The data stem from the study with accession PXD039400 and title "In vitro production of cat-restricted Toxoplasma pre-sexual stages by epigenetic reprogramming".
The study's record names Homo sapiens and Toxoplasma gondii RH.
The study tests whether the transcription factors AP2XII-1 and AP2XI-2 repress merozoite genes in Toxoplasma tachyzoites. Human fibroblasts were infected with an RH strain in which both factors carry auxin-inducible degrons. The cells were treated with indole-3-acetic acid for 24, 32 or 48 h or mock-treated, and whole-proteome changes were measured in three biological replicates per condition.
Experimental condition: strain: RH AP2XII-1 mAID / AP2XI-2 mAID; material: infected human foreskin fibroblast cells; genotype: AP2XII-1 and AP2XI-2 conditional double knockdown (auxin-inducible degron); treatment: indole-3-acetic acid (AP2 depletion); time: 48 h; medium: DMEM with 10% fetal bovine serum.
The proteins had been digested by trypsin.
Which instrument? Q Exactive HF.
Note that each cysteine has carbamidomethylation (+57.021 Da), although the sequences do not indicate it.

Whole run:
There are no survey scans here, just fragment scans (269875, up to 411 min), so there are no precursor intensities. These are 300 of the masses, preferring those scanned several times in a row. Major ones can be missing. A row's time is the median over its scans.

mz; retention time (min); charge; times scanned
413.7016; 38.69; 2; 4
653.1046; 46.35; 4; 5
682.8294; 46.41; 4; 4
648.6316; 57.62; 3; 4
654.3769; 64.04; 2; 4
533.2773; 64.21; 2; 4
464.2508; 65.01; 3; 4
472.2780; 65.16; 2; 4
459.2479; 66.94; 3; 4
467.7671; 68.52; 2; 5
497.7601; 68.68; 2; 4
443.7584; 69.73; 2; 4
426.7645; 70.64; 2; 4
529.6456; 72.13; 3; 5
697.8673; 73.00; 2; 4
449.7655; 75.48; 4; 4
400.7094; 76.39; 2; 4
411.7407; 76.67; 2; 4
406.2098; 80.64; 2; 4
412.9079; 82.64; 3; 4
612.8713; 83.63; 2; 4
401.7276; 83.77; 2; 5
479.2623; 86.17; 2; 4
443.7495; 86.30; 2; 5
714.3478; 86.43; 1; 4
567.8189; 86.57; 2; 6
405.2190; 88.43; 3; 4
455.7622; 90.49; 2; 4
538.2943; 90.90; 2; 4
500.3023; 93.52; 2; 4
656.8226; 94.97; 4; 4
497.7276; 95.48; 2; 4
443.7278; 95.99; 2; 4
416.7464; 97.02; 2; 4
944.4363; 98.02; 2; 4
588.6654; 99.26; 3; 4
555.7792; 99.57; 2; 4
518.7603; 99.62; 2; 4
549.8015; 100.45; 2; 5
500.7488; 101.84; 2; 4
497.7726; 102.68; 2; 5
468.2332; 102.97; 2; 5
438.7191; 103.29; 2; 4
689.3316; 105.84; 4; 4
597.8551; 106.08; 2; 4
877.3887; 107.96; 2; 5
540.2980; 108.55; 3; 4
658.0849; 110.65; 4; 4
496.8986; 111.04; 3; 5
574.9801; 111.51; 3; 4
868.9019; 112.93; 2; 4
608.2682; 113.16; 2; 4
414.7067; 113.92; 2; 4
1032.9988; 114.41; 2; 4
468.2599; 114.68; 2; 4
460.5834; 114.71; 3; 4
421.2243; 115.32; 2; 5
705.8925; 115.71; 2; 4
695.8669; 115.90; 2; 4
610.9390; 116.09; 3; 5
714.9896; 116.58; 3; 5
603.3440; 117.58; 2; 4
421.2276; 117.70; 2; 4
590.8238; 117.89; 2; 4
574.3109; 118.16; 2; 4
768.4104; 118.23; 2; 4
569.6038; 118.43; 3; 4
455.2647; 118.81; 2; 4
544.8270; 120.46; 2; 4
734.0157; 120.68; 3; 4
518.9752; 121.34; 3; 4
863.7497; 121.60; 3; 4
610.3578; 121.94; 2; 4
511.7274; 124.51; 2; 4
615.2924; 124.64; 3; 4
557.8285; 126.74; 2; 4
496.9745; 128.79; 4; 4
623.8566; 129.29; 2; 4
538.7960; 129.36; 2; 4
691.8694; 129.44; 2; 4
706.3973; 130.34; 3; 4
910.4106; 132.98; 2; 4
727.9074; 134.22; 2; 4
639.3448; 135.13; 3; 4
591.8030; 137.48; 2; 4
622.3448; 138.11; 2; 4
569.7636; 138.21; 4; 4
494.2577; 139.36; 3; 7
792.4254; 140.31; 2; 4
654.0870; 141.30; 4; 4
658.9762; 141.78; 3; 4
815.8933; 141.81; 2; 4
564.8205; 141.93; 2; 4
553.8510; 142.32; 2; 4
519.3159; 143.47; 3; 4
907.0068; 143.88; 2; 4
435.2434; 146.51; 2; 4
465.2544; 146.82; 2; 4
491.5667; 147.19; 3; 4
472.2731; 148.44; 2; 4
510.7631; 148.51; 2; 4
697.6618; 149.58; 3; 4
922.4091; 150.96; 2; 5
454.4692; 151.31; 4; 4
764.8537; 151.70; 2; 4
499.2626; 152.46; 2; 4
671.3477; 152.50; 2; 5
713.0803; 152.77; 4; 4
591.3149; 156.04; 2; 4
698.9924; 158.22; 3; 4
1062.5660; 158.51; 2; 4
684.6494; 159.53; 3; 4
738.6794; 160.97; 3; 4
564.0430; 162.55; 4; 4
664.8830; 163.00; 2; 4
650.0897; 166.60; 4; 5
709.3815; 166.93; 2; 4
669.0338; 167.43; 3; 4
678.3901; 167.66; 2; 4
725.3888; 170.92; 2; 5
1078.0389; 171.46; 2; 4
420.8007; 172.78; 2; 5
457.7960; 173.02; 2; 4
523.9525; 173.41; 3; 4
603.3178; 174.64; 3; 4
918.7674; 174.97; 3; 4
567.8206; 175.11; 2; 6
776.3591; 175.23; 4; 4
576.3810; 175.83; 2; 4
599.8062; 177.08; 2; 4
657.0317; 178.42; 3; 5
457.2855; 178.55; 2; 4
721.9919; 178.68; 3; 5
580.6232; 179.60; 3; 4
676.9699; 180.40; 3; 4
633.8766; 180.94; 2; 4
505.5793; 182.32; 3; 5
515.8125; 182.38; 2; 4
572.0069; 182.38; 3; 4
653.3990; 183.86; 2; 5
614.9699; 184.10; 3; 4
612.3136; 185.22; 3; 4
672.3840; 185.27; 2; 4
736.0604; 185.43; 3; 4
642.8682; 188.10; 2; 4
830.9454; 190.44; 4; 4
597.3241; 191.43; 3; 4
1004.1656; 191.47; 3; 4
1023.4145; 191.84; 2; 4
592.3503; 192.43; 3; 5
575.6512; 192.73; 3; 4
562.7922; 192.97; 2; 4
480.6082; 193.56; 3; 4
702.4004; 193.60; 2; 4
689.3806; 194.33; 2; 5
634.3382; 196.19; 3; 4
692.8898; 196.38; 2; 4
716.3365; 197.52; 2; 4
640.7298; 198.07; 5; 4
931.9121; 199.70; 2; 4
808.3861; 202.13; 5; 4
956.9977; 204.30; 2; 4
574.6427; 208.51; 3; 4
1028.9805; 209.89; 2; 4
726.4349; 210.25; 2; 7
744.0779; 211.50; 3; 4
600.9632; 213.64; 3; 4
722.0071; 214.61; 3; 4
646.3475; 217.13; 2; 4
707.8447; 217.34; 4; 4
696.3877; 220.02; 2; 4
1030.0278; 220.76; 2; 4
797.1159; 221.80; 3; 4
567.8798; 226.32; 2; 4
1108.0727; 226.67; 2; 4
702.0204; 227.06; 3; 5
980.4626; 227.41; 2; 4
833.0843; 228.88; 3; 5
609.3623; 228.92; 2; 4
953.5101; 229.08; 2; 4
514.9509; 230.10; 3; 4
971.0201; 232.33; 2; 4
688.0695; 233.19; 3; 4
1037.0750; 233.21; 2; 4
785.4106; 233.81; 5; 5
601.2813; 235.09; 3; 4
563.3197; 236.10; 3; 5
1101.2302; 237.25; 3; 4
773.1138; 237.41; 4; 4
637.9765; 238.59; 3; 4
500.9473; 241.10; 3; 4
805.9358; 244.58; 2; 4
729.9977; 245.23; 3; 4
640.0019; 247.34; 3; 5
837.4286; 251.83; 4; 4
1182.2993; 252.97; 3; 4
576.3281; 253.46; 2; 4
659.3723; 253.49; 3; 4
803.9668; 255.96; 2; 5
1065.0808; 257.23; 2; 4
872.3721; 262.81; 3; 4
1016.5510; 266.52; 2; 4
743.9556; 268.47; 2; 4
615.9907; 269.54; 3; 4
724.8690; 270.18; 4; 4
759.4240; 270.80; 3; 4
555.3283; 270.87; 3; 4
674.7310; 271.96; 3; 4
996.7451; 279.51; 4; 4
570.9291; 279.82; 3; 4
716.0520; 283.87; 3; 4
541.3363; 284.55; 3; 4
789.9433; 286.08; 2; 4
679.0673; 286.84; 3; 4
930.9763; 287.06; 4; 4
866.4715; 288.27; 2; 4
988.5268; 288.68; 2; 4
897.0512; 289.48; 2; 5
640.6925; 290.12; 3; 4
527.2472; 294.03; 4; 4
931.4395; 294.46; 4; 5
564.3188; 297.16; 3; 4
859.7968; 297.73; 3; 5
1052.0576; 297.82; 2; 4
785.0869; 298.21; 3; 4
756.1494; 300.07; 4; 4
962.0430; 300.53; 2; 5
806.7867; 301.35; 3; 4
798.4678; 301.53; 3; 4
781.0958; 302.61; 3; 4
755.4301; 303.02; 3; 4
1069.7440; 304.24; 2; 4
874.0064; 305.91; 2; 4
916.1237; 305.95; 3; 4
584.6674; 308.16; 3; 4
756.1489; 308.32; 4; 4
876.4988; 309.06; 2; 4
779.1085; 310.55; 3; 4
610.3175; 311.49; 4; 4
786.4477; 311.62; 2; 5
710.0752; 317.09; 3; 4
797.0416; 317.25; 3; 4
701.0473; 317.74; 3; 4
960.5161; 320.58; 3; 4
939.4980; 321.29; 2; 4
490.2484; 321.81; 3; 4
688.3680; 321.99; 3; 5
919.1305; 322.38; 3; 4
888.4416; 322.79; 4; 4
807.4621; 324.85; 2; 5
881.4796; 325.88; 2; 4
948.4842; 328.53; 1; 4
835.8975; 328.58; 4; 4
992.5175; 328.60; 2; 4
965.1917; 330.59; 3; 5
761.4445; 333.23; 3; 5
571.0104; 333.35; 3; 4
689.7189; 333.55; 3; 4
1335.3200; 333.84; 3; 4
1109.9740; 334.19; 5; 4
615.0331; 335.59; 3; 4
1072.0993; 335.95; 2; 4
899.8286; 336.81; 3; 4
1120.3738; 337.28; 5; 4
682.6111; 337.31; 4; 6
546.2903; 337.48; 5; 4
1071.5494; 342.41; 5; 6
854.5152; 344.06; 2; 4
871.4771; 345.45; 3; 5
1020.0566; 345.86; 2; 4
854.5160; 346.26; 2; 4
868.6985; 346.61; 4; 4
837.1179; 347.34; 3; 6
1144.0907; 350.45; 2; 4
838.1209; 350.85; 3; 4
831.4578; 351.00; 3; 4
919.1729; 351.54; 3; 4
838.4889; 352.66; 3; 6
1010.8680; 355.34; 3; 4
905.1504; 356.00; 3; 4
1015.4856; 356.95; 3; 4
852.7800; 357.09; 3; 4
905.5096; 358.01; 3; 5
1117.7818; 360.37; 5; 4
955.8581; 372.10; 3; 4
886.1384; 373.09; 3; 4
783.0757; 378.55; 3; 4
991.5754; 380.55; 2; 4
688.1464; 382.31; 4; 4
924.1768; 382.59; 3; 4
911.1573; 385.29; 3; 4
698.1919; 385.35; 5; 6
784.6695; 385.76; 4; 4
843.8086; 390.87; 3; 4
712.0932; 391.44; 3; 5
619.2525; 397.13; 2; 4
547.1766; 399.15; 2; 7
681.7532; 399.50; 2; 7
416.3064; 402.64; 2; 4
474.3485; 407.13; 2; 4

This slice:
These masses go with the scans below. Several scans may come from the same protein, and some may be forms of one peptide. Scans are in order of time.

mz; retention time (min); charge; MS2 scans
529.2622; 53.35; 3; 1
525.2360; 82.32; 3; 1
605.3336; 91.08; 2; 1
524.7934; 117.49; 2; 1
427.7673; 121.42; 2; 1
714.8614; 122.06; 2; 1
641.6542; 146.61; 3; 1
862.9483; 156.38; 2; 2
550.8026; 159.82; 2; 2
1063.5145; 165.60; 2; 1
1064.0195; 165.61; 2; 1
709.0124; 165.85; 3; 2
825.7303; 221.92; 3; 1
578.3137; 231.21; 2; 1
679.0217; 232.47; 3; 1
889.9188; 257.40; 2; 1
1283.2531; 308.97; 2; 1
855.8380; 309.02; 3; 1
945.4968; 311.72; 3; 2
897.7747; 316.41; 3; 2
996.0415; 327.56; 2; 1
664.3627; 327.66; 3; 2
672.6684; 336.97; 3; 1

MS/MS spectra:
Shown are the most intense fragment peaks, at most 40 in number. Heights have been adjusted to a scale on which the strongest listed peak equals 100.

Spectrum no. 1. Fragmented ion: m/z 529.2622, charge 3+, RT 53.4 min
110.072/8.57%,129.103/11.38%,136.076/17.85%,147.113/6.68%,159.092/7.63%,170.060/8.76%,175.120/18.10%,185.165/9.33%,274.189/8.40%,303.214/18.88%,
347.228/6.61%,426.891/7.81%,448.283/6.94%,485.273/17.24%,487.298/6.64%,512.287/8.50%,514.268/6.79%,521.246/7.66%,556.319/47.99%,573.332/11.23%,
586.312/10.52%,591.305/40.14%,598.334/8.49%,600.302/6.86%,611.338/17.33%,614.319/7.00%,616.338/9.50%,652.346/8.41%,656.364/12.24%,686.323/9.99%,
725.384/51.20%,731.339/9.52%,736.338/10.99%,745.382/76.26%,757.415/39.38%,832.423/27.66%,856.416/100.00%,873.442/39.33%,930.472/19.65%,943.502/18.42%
Marked peaks: none
Best candidate: no reliable match

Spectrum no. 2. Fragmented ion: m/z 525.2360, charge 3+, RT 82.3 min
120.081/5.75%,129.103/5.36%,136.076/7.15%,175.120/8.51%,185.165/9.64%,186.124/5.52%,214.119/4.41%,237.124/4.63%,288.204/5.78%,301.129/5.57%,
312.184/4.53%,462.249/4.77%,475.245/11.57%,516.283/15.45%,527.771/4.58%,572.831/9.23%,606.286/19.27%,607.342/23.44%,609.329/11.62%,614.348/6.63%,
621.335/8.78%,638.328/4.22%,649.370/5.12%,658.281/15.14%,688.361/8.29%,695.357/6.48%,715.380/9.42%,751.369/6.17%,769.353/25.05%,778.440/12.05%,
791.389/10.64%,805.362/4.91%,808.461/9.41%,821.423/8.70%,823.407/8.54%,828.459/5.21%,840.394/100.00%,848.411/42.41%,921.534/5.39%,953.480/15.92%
Marked peaks: [(120.08, "imm(F)"), (136.08, "imm(Y)"), (175.12, "y1"), (301.13, "b2"), (312.18, "y2"), (475.25, "y3"), (606.29, "y4"), (658.28, "b5"), (769.35, "y5"), (805.36, "b6")]
Best candidate: HYIEDFYMYHR
Match confidence: 99%

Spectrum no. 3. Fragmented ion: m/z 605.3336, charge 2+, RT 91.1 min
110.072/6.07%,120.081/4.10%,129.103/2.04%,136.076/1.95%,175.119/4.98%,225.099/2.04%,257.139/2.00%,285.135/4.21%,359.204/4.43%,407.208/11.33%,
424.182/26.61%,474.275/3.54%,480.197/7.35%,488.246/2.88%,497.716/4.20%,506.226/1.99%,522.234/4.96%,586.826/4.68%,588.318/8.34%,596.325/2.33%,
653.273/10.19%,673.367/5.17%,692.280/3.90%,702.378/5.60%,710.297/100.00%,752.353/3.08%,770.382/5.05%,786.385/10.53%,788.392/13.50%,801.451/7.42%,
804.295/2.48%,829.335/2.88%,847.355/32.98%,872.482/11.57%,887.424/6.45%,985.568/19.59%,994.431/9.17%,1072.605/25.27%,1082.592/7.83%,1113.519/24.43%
Marked peaks: [(110.07, "imm(H)"), (175.12, "y1"), (225.10, "b2"), (474.28, "y4"), (596.33, "precursor-H2O++"), (702.38, "y6"), (801.45, "y7"), (872.48, "y8"), (985.57, "y9"), (1072.61, "y10")]
Best candidate: HSLAVIDELGR
Match confidence: 99%

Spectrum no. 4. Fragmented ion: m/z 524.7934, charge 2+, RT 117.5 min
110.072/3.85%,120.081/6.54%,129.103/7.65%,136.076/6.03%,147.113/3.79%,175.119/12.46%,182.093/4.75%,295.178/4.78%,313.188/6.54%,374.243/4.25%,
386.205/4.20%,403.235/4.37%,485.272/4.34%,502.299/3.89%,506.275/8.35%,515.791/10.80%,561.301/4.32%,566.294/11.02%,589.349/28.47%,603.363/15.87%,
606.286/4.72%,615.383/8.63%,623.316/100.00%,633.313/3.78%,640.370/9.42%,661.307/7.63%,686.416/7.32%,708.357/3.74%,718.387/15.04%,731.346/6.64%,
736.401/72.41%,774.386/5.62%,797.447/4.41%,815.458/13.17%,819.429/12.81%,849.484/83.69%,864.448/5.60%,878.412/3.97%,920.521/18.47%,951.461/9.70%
Marked peaks: [(136.08, "imm(Y)"), (175.12, "y1"), (182.09, "b2-H2O"), (295.18, "b3-H2O"), (313.19, "b3"), (386.21, "y3-NH3"), (403.24, "y3"), (515.79, "precursor-H2O++"), (566.29, "y4"), (606.29, "y5-NH3"), (623.32, "y5"), (718.39, "y6-H2O"), (736.40, "y6"), (849.48, "y7"), (920.52, "y8")]
Best candidate: QALLGYLDR
Match confidence: 99%

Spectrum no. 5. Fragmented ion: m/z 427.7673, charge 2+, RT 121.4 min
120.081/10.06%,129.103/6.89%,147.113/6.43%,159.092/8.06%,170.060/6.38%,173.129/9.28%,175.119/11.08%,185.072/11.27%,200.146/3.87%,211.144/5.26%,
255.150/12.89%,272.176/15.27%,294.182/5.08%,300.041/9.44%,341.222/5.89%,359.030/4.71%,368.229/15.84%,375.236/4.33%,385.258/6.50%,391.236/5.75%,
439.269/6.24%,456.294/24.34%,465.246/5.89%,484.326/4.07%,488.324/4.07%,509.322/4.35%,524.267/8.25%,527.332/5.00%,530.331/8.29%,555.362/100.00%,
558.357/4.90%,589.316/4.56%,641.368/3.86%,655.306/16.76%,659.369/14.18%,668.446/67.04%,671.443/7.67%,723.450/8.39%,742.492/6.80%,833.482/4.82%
Marked peaks: [(159.09, "imm(W)"), (175.12, "y1"), (211.14, "internal PL"), (272.18, "a2"), (368.23, "y3-NH3"), (385.26, "y3"), (439.27, "y4-NH3"), (456.29, "y4"), (555.36, "y5"), (668.45, "y6")]
Best candidate: WLVAPLR
Match confidence: 99%

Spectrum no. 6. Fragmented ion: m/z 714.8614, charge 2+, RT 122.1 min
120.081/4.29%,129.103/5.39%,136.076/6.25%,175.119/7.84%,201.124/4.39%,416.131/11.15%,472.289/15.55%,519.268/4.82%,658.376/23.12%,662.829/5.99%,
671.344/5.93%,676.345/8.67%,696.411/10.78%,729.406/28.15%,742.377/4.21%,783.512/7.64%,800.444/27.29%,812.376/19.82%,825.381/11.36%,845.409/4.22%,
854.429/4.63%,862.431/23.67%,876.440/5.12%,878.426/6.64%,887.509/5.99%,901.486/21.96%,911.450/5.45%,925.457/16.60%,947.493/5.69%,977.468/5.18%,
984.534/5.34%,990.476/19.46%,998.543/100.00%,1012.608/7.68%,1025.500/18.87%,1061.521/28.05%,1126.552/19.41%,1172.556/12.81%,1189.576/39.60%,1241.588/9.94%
Marked peaks: [(175.12, "y1"), (201.12, "b2"), (472.29, "y4"), (729.41, "y6"), (800.44, "y7"), (901.49, "y8"), (998.54, "y9")]
Best candidate: LSDDPTAAWPSLR
Match confidence: 99%

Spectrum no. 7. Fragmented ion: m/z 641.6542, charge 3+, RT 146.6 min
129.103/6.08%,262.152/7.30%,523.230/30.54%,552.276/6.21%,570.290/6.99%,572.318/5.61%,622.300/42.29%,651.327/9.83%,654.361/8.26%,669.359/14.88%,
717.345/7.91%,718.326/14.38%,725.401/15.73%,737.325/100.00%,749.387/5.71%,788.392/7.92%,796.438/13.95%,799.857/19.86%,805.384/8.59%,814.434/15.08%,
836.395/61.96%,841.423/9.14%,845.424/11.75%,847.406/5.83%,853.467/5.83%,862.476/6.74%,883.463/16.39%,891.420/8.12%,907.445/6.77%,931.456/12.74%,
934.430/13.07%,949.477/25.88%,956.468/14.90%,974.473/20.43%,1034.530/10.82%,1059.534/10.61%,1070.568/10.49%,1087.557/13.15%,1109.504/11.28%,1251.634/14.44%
Marked peaks: [(523.23, "y4"), (622.30, "y5"), (651.33, "b12++"), (654.36, "b6-H2O"), (725.40, "b7-H2O"), (737.33, "y6"), (796.44, "b8-H2O"), (814.43, "b8"), (836.40, "y7"), (931.46, "y8-H2O"), (949.48, "y8"), (956.47, "b9-H2O"), (974.47, "b9"), (1087.56, "b10"), (1109.50, "y9")]
Best candidate: ELKPGFAACLVDVSTCR
Match confidence: 90%

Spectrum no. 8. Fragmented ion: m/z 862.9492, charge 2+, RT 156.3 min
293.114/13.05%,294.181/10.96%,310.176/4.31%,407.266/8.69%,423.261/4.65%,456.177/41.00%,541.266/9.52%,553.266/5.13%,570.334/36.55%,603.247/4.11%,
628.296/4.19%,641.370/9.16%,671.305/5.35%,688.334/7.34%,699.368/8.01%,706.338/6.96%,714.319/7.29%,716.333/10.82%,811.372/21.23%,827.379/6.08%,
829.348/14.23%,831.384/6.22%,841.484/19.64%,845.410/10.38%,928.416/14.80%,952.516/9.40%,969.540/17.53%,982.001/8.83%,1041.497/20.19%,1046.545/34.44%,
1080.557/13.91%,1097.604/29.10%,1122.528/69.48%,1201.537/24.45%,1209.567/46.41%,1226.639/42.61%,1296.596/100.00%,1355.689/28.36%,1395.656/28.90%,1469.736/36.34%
Marked peaks: [(310.18, "y2"), (423.26, "y3"), (570.33, "y4"), (628.30, "b6"), (641.37, "y5"), (841.48, "y7"), (952.52, "y8-NH3"), (969.54, "y8"), (1080.56, "y9-NH3"), (1097.60, "y9"), (1226.64, "y10"), (1355.69, "y11"), (1469.74, "y12")]
Best candidate: AAINEEQQSLAFLYK
Match confidence: 99%
Likely interfering peptide: TTQVSSPVDYFYYR, charge 2, m/z 863.41; its peaks: y8 1122.53, y9 1209.57, y10 1296.60, y11 1395.66

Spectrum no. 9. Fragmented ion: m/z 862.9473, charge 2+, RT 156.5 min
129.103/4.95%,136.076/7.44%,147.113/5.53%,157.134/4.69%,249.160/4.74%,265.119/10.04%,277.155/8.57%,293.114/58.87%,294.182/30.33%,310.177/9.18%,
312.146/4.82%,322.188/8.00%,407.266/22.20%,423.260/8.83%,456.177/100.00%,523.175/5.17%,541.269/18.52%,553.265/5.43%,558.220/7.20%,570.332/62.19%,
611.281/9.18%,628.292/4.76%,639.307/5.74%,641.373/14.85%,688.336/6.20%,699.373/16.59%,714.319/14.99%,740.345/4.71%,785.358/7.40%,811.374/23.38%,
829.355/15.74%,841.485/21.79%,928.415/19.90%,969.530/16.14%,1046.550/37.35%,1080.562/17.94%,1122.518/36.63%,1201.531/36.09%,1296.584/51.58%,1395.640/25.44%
Same precursor as scan 8 and at about the same time. The peaks in common include scan 8's b6, y2, y3, y4, y5, y7 and y8.
Marked peaks: [(129.10, "y1-H2O"), (136.08, "imm(Y)"), (147.11, "y1"), (310.18, "y2"), (423.26, "y3"), (570.33, "y4"), (628.29, "b6"), (641.37, "y5"), (841.49, "y7"), (969.53, "y8"), (1080.56, "y9-NH3")]
Best candidate: AAINEEQQSLAFLYK
Match confidence: 99%

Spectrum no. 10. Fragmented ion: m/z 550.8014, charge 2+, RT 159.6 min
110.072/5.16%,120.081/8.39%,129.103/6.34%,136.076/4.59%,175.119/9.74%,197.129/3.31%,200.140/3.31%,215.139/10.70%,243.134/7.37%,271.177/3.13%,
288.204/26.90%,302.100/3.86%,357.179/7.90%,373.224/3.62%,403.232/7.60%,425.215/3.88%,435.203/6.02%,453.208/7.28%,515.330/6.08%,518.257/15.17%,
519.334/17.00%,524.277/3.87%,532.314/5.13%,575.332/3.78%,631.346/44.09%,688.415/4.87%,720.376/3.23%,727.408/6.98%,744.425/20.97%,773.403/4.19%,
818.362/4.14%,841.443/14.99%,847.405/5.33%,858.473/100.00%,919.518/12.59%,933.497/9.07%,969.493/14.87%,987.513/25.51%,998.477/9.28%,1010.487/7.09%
Marked peaks: [(175.12, "y1"), (215.14, "a2"), (243.13, "b2"), (271.18, "y2-NH3"), (288.20, "y2"), (357.18, "b3"), (403.23, "y3"), (518.26, "y4"), (631.35, "y5"), (727.41, "y6-NH3"), (744.43, "y6"), (841.44, "y7-NH3"), (858.47, "y7"), (969.49, "y8-H2O"), (987.51, "y8")]
Best candidate: LENLLDDLR
Match confidence: 99%

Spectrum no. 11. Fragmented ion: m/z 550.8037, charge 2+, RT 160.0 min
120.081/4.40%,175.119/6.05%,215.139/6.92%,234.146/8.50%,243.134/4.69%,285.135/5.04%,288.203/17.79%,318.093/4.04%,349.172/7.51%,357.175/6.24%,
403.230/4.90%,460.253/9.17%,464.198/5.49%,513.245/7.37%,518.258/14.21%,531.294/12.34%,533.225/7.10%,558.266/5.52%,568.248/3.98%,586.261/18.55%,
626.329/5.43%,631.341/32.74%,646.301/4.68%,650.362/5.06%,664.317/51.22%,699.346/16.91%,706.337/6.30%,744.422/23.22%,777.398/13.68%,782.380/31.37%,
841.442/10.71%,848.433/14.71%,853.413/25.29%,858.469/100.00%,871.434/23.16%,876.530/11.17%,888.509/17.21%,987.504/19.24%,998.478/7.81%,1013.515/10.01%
The same precursor as scan 10 and at about the same time. Recurring here: scan 10's y1, y2, y3, y4, y5, y6, y7 and y8.
Marked peaks: [(175.12, "y1"), (215.14, "a2"), (243.13, "b2"), (288.20, "y2"), (357.18, "b3"), (403.23, "y3"), (518.26, "y4"), (631.34, "y5"), (744.42, "y6"), (841.44, "y7-NH3"), (858.47, "y7"), (987.50, "y8")]
Best candidate: LENLLDDLR
Match confidence: 99%

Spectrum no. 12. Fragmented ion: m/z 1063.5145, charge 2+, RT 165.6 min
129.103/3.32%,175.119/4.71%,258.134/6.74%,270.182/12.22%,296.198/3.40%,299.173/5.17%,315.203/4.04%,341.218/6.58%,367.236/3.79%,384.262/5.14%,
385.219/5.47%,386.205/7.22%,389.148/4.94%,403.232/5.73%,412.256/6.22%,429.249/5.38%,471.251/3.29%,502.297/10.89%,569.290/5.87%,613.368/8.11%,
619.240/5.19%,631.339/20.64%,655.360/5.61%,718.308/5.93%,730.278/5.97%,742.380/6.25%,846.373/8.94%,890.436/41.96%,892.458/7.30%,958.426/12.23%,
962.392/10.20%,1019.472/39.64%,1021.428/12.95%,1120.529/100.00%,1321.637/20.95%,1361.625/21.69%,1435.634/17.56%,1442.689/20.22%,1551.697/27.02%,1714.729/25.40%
Marked peaks: [(129.10, "a2"), (270.18, "b3"), (341.22, "b4"), (384.26, "a5"), (385.22, "y3-H2O"), (386.21, "y3-NH3"), (389.15, "internal EMQ"), (403.23, "y3"), (412.26, "b5"), (502.30, "y4"), (631.34, "y5"), (742.38, "y6-NH3"), (890.44, "y7"), (1019.47, "y8"), (1120.53, "y9")]
Best candidate: GVLAAYDDTVTEMQEVQQK isolated at M+1
Match confidence: 99%

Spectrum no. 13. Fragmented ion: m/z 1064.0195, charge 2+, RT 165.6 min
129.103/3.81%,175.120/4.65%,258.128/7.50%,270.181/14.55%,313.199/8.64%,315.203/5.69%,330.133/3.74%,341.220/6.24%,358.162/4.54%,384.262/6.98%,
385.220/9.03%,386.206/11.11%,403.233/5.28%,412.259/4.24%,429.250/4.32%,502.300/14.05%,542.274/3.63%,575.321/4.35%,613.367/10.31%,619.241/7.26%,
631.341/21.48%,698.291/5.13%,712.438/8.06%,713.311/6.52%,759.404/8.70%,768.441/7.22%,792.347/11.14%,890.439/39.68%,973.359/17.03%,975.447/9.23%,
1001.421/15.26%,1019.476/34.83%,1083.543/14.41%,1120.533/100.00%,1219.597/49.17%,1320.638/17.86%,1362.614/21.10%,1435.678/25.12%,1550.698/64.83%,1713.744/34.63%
Marked peaks: [(129.10, "a2"), (270.18, "b3"), (341.22, "b4"), (384.26, "a5"), (385.22, "y3-H2O"), (386.21, "y3-NH3"), (403.23, "y3"), (412.26, "b5"), (502.30, "y4"), (575.32, "b6"), (631.34, "y5"), (759.40, "y6"), (890.44, "y7"), (1019.48, "y8"), (1120.53, "y9"), (1219.60, "y10"), (1320.64, "y11"), (1435.68, "y12"), (1550.70, "y13"), (1713.74, "y14")]
Best candidate: GVLAAYDDTVTEMQEVQQK isolated at M+2
Match confidence: 99%

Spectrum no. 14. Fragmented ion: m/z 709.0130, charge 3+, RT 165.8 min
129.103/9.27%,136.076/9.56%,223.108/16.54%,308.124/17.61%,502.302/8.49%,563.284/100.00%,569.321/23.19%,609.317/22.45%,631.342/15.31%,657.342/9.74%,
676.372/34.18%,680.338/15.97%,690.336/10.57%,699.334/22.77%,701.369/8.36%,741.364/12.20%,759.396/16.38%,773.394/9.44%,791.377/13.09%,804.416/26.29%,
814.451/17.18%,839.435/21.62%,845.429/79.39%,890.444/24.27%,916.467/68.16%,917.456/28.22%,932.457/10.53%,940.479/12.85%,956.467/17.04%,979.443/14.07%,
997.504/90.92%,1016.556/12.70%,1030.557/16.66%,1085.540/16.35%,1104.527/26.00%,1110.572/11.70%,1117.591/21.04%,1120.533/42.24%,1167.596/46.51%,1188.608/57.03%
Marked peaks: [(129.10, "a2"), (136.08, "imm(Y)"), (502.30, "y4"), (631.34, "y5"), (690.34, "b7"), (759.40, "y6"), (890.44, "y7"), (1120.53, "y9")]
Best candidate: GVLAAYDDTVTEMQEVQQK
Match confidence: 90%

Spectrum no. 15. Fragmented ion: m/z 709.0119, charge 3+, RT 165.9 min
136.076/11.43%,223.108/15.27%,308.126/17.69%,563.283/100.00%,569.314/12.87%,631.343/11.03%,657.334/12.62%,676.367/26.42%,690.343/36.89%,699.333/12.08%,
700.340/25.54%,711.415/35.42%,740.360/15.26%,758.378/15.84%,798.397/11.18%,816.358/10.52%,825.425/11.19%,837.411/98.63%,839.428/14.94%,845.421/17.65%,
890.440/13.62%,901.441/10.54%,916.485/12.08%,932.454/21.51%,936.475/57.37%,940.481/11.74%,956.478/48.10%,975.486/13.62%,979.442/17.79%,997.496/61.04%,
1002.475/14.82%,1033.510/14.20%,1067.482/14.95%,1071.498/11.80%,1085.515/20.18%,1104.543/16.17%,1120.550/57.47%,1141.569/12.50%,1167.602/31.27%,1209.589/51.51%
Same precursor as scan 14 and at about the same time. The peaks in common include that scan's b7, y5, y7 and y9.
Marked peaks: [(136.08, "imm(Y)"), (631.34, "y5"), (690.34, "b7"), (890.44, "y7"), (1002.48, "y8-NH3"), (1120.55, "y9")]
Best candidate: GVLAAYDDTVTEMQEVQQK
Match confidence: 60%

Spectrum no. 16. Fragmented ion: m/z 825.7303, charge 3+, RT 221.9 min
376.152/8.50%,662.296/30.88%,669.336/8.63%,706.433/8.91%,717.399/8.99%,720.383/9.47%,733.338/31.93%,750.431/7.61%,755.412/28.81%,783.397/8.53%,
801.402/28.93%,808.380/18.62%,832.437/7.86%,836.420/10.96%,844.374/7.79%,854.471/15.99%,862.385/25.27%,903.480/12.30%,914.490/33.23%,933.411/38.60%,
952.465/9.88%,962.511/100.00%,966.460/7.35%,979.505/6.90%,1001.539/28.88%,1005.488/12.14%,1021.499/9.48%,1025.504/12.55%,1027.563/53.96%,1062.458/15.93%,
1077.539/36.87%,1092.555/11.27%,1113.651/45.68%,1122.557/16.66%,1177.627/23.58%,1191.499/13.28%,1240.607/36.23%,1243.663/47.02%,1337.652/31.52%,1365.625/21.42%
Marked peaks: [(662.30, "y6"), (669.34, "b6-NH3"), (733.34, "y7"), (783.40, "b7-H2O"), (801.40, "b7"), (844.37, "y8-H2O"), (862.39, "y8"), (914.49, "b8"), (933.41, "y9"), (1027.56, "b9"), (1062.46, "y10"), (1191.50, "y11")]
Best candidate: KESVLEDLIQEEEAEAGEEEAK
Match confidence: 90%

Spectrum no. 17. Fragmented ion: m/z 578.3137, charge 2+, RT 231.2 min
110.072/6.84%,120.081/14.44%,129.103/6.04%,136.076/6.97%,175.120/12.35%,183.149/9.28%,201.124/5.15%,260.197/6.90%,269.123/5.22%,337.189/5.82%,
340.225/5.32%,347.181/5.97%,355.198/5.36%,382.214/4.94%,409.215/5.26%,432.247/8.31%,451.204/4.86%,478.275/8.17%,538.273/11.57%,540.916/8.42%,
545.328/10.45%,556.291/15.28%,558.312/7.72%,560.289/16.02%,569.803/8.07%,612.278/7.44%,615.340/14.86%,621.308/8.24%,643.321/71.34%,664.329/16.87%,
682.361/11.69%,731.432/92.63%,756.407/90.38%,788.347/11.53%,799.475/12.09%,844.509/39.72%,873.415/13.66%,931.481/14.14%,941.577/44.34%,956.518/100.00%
Marked peaks: [(120.08, "imm(F)"), (175.12, "y1"), (201.12, "internal SI"), (269.12, "b3-H2O"), (382.21, "b4-H2O"), (409.22, "y3"), (538.27, "y4-H2O"), (556.29, "y4"), (569.80, "precursor-NH3++"), (643.32, "y5"), (756.41, "y6"), (956.52, "y8")]
Best candidate: QASILSFFSR
Match confidence: 99%

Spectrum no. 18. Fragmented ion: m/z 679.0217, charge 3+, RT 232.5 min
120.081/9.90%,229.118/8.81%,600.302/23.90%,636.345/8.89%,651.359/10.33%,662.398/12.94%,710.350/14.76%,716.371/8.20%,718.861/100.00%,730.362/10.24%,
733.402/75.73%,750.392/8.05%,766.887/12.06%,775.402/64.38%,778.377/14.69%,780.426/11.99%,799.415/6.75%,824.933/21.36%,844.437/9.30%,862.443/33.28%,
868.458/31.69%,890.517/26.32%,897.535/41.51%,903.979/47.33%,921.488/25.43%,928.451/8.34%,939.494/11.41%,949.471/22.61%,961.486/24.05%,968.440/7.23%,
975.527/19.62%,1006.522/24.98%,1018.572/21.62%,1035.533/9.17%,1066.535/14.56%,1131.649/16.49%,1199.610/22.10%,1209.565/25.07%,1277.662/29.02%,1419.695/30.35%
Marked peaks: [(120.08, "imm(F)"), (229.12, "b2"), (710.35, "y11-NH3++"), (718.86, "y11++"), (766.89, "y12-NH3++"), (775.40, "y12++"), (824.93, "y13++"), (868.46, "y14++"), (903.98, "y15++"), (961.49, "y16++"), (1066.54, "y8"), (1209.57, "y9-NH3"), (1419.70, "y11-NH3")]
Best candidate: LDASVLPLCQFESFRPR
Match confidence: 90%

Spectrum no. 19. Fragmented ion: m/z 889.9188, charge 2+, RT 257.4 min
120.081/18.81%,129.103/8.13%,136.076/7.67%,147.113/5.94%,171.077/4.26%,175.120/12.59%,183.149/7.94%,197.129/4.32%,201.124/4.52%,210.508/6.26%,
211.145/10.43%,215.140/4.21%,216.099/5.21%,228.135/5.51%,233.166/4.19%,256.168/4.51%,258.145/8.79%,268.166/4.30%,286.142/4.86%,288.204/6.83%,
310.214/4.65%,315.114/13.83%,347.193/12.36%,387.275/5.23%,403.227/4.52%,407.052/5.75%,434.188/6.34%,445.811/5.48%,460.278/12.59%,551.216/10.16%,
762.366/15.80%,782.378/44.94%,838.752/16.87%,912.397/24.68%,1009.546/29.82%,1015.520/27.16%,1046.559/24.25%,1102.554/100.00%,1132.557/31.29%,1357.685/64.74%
Marked peaks: [(120.08, "imm(F)"), (129.10, "y1-H2O"), (147.11, "y1"), (216.10, "b2"), (258.15, "y2-H2O"), (315.11, "internal PGC"), (347.19, "y3"), (460.28, "y4"), (782.38, "y13++"), (1015.52, "y8"), (1102.55, "y9")]
Best candidate: NTPGCFSNFFFLAEK
Match confidence: 90%

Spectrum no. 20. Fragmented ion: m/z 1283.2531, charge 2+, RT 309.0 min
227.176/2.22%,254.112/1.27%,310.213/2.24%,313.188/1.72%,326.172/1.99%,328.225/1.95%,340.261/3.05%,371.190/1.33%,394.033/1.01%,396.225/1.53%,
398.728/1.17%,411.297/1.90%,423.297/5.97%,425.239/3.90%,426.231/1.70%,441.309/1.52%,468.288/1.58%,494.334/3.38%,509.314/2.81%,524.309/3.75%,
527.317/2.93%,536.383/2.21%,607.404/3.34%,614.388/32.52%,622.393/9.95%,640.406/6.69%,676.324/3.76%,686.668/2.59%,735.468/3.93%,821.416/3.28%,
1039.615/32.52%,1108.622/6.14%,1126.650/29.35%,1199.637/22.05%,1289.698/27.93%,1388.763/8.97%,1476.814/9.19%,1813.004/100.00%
Marked peaks: [(227.18, "b2"), (310.21, "internal LPV"), (313.19, "internal LAQ"), (326.17, "internal PVE"), (340.26, "b3"), (396.23, "internal NIPA"), (411.30, "b4"), (425.24, "internal PVEV"), (524.31, "internal PVEVV"), (614.39, "y6"), (622.39, "b6-H2O"), (640.41, "b6"), (735.47, "b7-H2O"), (1039.62, "y10"), (1126.65, "y11"), (1289.70, "y12"), (1388.76, "y13"), (1813.00, "y17")]
Best candidate: LLLAQTLPVEVVYSPTNIPASVLK
Match confidence: 90%

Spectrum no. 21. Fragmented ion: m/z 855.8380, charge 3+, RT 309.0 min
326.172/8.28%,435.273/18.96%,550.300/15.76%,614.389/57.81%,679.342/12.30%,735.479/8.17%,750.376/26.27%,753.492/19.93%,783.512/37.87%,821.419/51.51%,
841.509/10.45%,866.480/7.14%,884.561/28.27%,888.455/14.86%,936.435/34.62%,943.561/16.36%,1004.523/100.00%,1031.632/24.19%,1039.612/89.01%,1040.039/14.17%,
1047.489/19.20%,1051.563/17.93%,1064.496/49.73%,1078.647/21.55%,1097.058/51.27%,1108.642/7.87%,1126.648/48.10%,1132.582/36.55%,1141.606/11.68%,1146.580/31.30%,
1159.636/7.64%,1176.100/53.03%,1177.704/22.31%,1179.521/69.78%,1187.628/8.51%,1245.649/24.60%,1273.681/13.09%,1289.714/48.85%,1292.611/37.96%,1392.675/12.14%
The same neutral mass as scan 20, at another charge and at about the same time. Recurring here: scan 20's y6, y10, y11 and y12.
Marked peaks: [(326.17, "internal PVE"), (614.39, "y6"), (735.48, "b7-H2O"), (753.49, "b7"), (841.51, "y8"), (1039.61, "y10"), (1078.65, "b10"), (1108.64, "y11-H2O"), (1126.65, "y11"), (1177.70, "b11"), (1289.71, "y12")]
Best candidate: LLLAQTLPVEVVYSPTNIPASVLK
Match confidence: 90%

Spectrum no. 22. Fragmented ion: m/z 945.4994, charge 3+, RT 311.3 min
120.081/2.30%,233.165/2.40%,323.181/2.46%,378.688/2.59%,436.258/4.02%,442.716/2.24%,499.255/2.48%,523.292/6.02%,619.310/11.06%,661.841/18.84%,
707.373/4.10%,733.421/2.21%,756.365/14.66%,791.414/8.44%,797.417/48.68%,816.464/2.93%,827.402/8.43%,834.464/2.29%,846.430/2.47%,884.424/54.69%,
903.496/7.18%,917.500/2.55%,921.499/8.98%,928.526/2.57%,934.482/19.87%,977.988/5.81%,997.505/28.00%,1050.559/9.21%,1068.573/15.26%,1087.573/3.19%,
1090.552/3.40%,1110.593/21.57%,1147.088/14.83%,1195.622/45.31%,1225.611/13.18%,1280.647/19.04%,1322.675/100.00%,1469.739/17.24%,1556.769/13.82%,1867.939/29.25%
Marked peaks: [(120.08, "imm(F)"), (233.17, "a2"), (378.69, "y6++"), (436.26, "internal PPQL"), (442.72, "y8++"), (499.26, "y9++"), (619.31, "y5"), (661.84, "y12++"), (756.37, "y6"), (827.40, "y7"), (884.42, "y8"), (934.48, "y17++"), (977.99, "y18++"), (997.51, "y9"), (1110.59, "y10"), (1147.09, "y21++"), (1195.62, "y22++"), (1225.61, "y11"), (1322.68, "y12"), (1469.74, "y13"), (1556.77, "y14"), (1867.94, "y17")]
Best candidate: FLPSPPQLSPLTSFPDLLGAHTEVDR
Match confidence: 99%

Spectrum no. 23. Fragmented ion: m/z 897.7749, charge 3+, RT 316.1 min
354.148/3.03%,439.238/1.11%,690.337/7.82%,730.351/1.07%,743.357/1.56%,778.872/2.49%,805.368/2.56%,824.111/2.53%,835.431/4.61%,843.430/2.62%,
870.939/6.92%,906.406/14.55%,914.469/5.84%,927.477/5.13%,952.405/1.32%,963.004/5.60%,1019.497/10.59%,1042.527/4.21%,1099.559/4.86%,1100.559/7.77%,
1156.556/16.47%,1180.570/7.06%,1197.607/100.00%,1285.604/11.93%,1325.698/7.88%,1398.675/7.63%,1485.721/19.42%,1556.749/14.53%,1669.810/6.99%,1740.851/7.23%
Marked peaks: [(690.34, "y5"), (743.36, "y12++"), (778.87, "y13++"), (805.37, "y6"), (835.43, "y14++"), (870.94, "y15++"), (906.41, "y7"), (927.48, "y16++"), (963.00, "y17++"), (1019.50, "y8"), (1099.56, "y20++"), (1156.56, "y9"), (1285.60, "y10"), (1398.68, "y11"), (1485.72, "y12"), (1556.75, "y13"), (1669.81, "y14"), (1740.85, "y15")]
Best candidate: GTSTFDGTAIALASLEHITDNLQCR
Match confidence: 99%

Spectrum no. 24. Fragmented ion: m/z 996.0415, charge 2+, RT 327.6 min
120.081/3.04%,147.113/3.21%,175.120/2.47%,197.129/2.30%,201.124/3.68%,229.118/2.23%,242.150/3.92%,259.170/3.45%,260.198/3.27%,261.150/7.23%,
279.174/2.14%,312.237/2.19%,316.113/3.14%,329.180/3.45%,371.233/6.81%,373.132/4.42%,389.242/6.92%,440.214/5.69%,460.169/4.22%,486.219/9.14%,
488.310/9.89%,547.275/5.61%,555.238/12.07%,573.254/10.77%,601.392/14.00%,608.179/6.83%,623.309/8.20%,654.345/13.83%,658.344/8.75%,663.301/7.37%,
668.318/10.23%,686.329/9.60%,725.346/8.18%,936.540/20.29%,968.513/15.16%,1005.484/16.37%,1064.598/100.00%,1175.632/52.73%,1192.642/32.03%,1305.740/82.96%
Marked peaks: [(120.08, "imm(F)"), (147.11, "y1"), (201.12, "internal SI"), (229.12, "internal VE"), (242.15, "b3"), (260.20, "y2"), (316.11, "internal AED"), (371.23, "y3-H2O"), (389.24, "y3"), (486.22, "b5"), (488.31, "y4"), (555.24, "b6-H2O"), (573.25, "b6"), (601.39, "y5"), (658.34, "a7"), (668.32, "b7-H2O"), (686.33, "b7"), (936.54, "y8"), (1064.60, "y10"), (1175.63, "y11-NH3"), (1192.64, "y11"), (1305.74, "y12")]
Best candidate: LGAEDSILQGASTFLVELK
Match confidence: 99%

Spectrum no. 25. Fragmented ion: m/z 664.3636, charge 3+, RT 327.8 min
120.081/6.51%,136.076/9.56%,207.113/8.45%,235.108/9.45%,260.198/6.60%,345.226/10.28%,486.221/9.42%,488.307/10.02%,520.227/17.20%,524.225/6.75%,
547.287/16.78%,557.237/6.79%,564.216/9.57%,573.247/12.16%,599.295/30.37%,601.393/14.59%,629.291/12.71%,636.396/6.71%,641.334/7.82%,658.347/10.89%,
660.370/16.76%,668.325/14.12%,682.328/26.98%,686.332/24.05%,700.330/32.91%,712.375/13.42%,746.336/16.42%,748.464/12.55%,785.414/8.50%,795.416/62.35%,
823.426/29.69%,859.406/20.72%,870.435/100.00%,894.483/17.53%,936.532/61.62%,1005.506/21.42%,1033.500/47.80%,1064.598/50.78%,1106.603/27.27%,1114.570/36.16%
Same neutral mass as scan 24, at another charge and at about the same time. Shared peaks include that scan's b5, b6, b7, y2, y4, y5, y8 and y10.
Marked peaks: [(120.08, "imm(F)"), (260.20, "y2"), (486.22, "b5"), (488.31, "y4"), (573.25, "b6"), (601.39, "y5"), (658.35, "precursor-H2O+++"), (668.33, "b7-H2O"), (686.33, "b7"), (748.46, "y6"), (936.53, "y8"), (1064.60, "y10")]
Best candidate: LGAEDSILQGASTFLVELK
Match confidence: 99%
Likely interfering peptide: RDDLEALGYVLM[Oxidation]YFNR, charge 3, m/z 664.33; its peaks: y4 599.30, b5 629.29, b6 700.33, b8 870.44, b9 1033.50

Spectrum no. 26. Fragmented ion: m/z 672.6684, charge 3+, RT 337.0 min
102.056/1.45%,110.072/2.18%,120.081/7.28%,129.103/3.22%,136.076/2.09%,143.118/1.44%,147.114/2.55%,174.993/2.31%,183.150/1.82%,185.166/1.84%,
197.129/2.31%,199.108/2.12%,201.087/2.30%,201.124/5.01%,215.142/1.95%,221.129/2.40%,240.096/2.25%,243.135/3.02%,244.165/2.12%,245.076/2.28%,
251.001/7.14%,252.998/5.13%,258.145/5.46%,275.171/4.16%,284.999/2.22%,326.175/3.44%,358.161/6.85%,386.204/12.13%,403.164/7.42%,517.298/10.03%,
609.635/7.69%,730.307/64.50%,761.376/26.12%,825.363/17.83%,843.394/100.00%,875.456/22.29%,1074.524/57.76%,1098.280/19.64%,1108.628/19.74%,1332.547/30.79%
Marked peaks: [(102.06, "imm(E)"), (129.10, "y1-H2O"), (147.11, "y1"), (199.11, "b2"), (201.09, "internal AE"), (243.14, "internal EI"), (245.08, "internal ED"), (258.15, "y2-NH3"), (275.17, "y2"), (358.16, "internal LED"), (386.20, "y3-H2O"), (403.16, "internal EIC"), (517.30, "y4"), (730.31, "b6"), (761.38, "y6"), (843.39, "b7"), (1074.52, "y9")]
Best candidate: TPEICELVAELEDLEQK
Match confidence: 99%

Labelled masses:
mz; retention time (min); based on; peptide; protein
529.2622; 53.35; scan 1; no label; -
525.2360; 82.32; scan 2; HYIEDFYMYHR; DNA mismatch repair protein (A0A0F7V5J9)
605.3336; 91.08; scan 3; HSLAVIDELGR; DNA mismatch repair protein (A0A0F7V5J9)
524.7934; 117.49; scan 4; QALLGYLDR; DNA mismatch repair protein (A0A0F7V5J9)
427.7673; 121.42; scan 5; WLVAPLR; DNA mismatch repair protein (A0A0F7V5J9)
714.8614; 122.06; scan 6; LSDDPTAAWPSLR; DNA mismatch repair protein (A0A0F7V5J9)
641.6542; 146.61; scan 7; ELKPGFAACLVDVSTCR; DNA mismatch repair protein (A0A0F7V5J9)
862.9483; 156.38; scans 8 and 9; AAINEEQQSLAFLYK; DNA mismatch repair protein (A0A0F7V5J9)
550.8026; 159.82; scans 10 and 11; LENLLDDLR; DNA mismatch repair protein (A0A0F7V5J9)
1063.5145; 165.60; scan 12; GVLAAYDDTVTEMQEVQQK isolated at M+1; DNA mismatch repair protein (A0A0F7V5J9)
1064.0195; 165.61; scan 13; GVLAAYDDTVTEMQEVQQK isolated at M+2; DNA mismatch repair protein (A0A0F7V5J9)
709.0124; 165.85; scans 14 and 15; GVLAAYDDTVTEMQEVQQK; DNA mismatch repair protein (A0A0F7V5J9)
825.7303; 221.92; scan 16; KESVLEDLIQEEEAEAGEEEAK; DNA mismatch repair protein (A0A0F7V5J9)
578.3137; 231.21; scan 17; QASILSFFSR; DNA mismatch repair protein (A0A0F7V5J9)
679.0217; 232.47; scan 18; LDASVLPLCQFESFRPR; DNA mismatch repair protein (A0A0F7V5J9)
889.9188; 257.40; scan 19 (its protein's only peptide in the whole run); NTPGCFSNFFFLAEK; Methyltransferase domain protein (V4ZCH2) (rests on one peptide)
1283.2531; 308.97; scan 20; LLLAQTLPVEVVYSPTNIPASVLK; DNA mismatch repair protein (A0A0F7V5J9)
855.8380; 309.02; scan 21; LLLAQTLPVEVVYSPTNIPASVLK; DNA mismatch repair protein (A0A0F7V5J9)
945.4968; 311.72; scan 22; FLPSPPQLSPLTSFPDLLGAHTEVDR; DNA mismatch repair protein (A0A0F7V5J9)
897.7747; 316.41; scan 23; GTSTFDGTAIALASLEHITDNLQCR; DNA mismatch repair protein (A0A0F7V5J9)
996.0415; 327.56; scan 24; LGAEDSILQGASTFLVELK; DNA mismatch repair protein (A0A0F7V5J9)
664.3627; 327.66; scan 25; LGAEDSILQGASTFLVELK; DNA mismatch repair protein (A0A0F7V5J9)
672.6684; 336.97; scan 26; TPEICELVAELEDLEQK; DNA mismatch repair protein (A0A0F7V5J9)

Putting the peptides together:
- Scans 2, 3, 4, 5, 6, 7, 8, 9, 10, 11, 12, 13, 14, 16, 17, 18, 20, 21, 22, 23, 24, 25 and 26: 17 peptides of DNA mismatch repair protein (BN1205_084050, A0A0F7V5J9, Toxoplasma gondii). These scans cover residues 33-42, 434-444, 714-730, 736-772, 776-801, 876-892, 919-927, 940-946, 1102-1129, 1178-1194, 1402-1420, 1432-1467, 1494-1508 and 1578-1599 of its 1623 residues. Scan 15 may belong here too.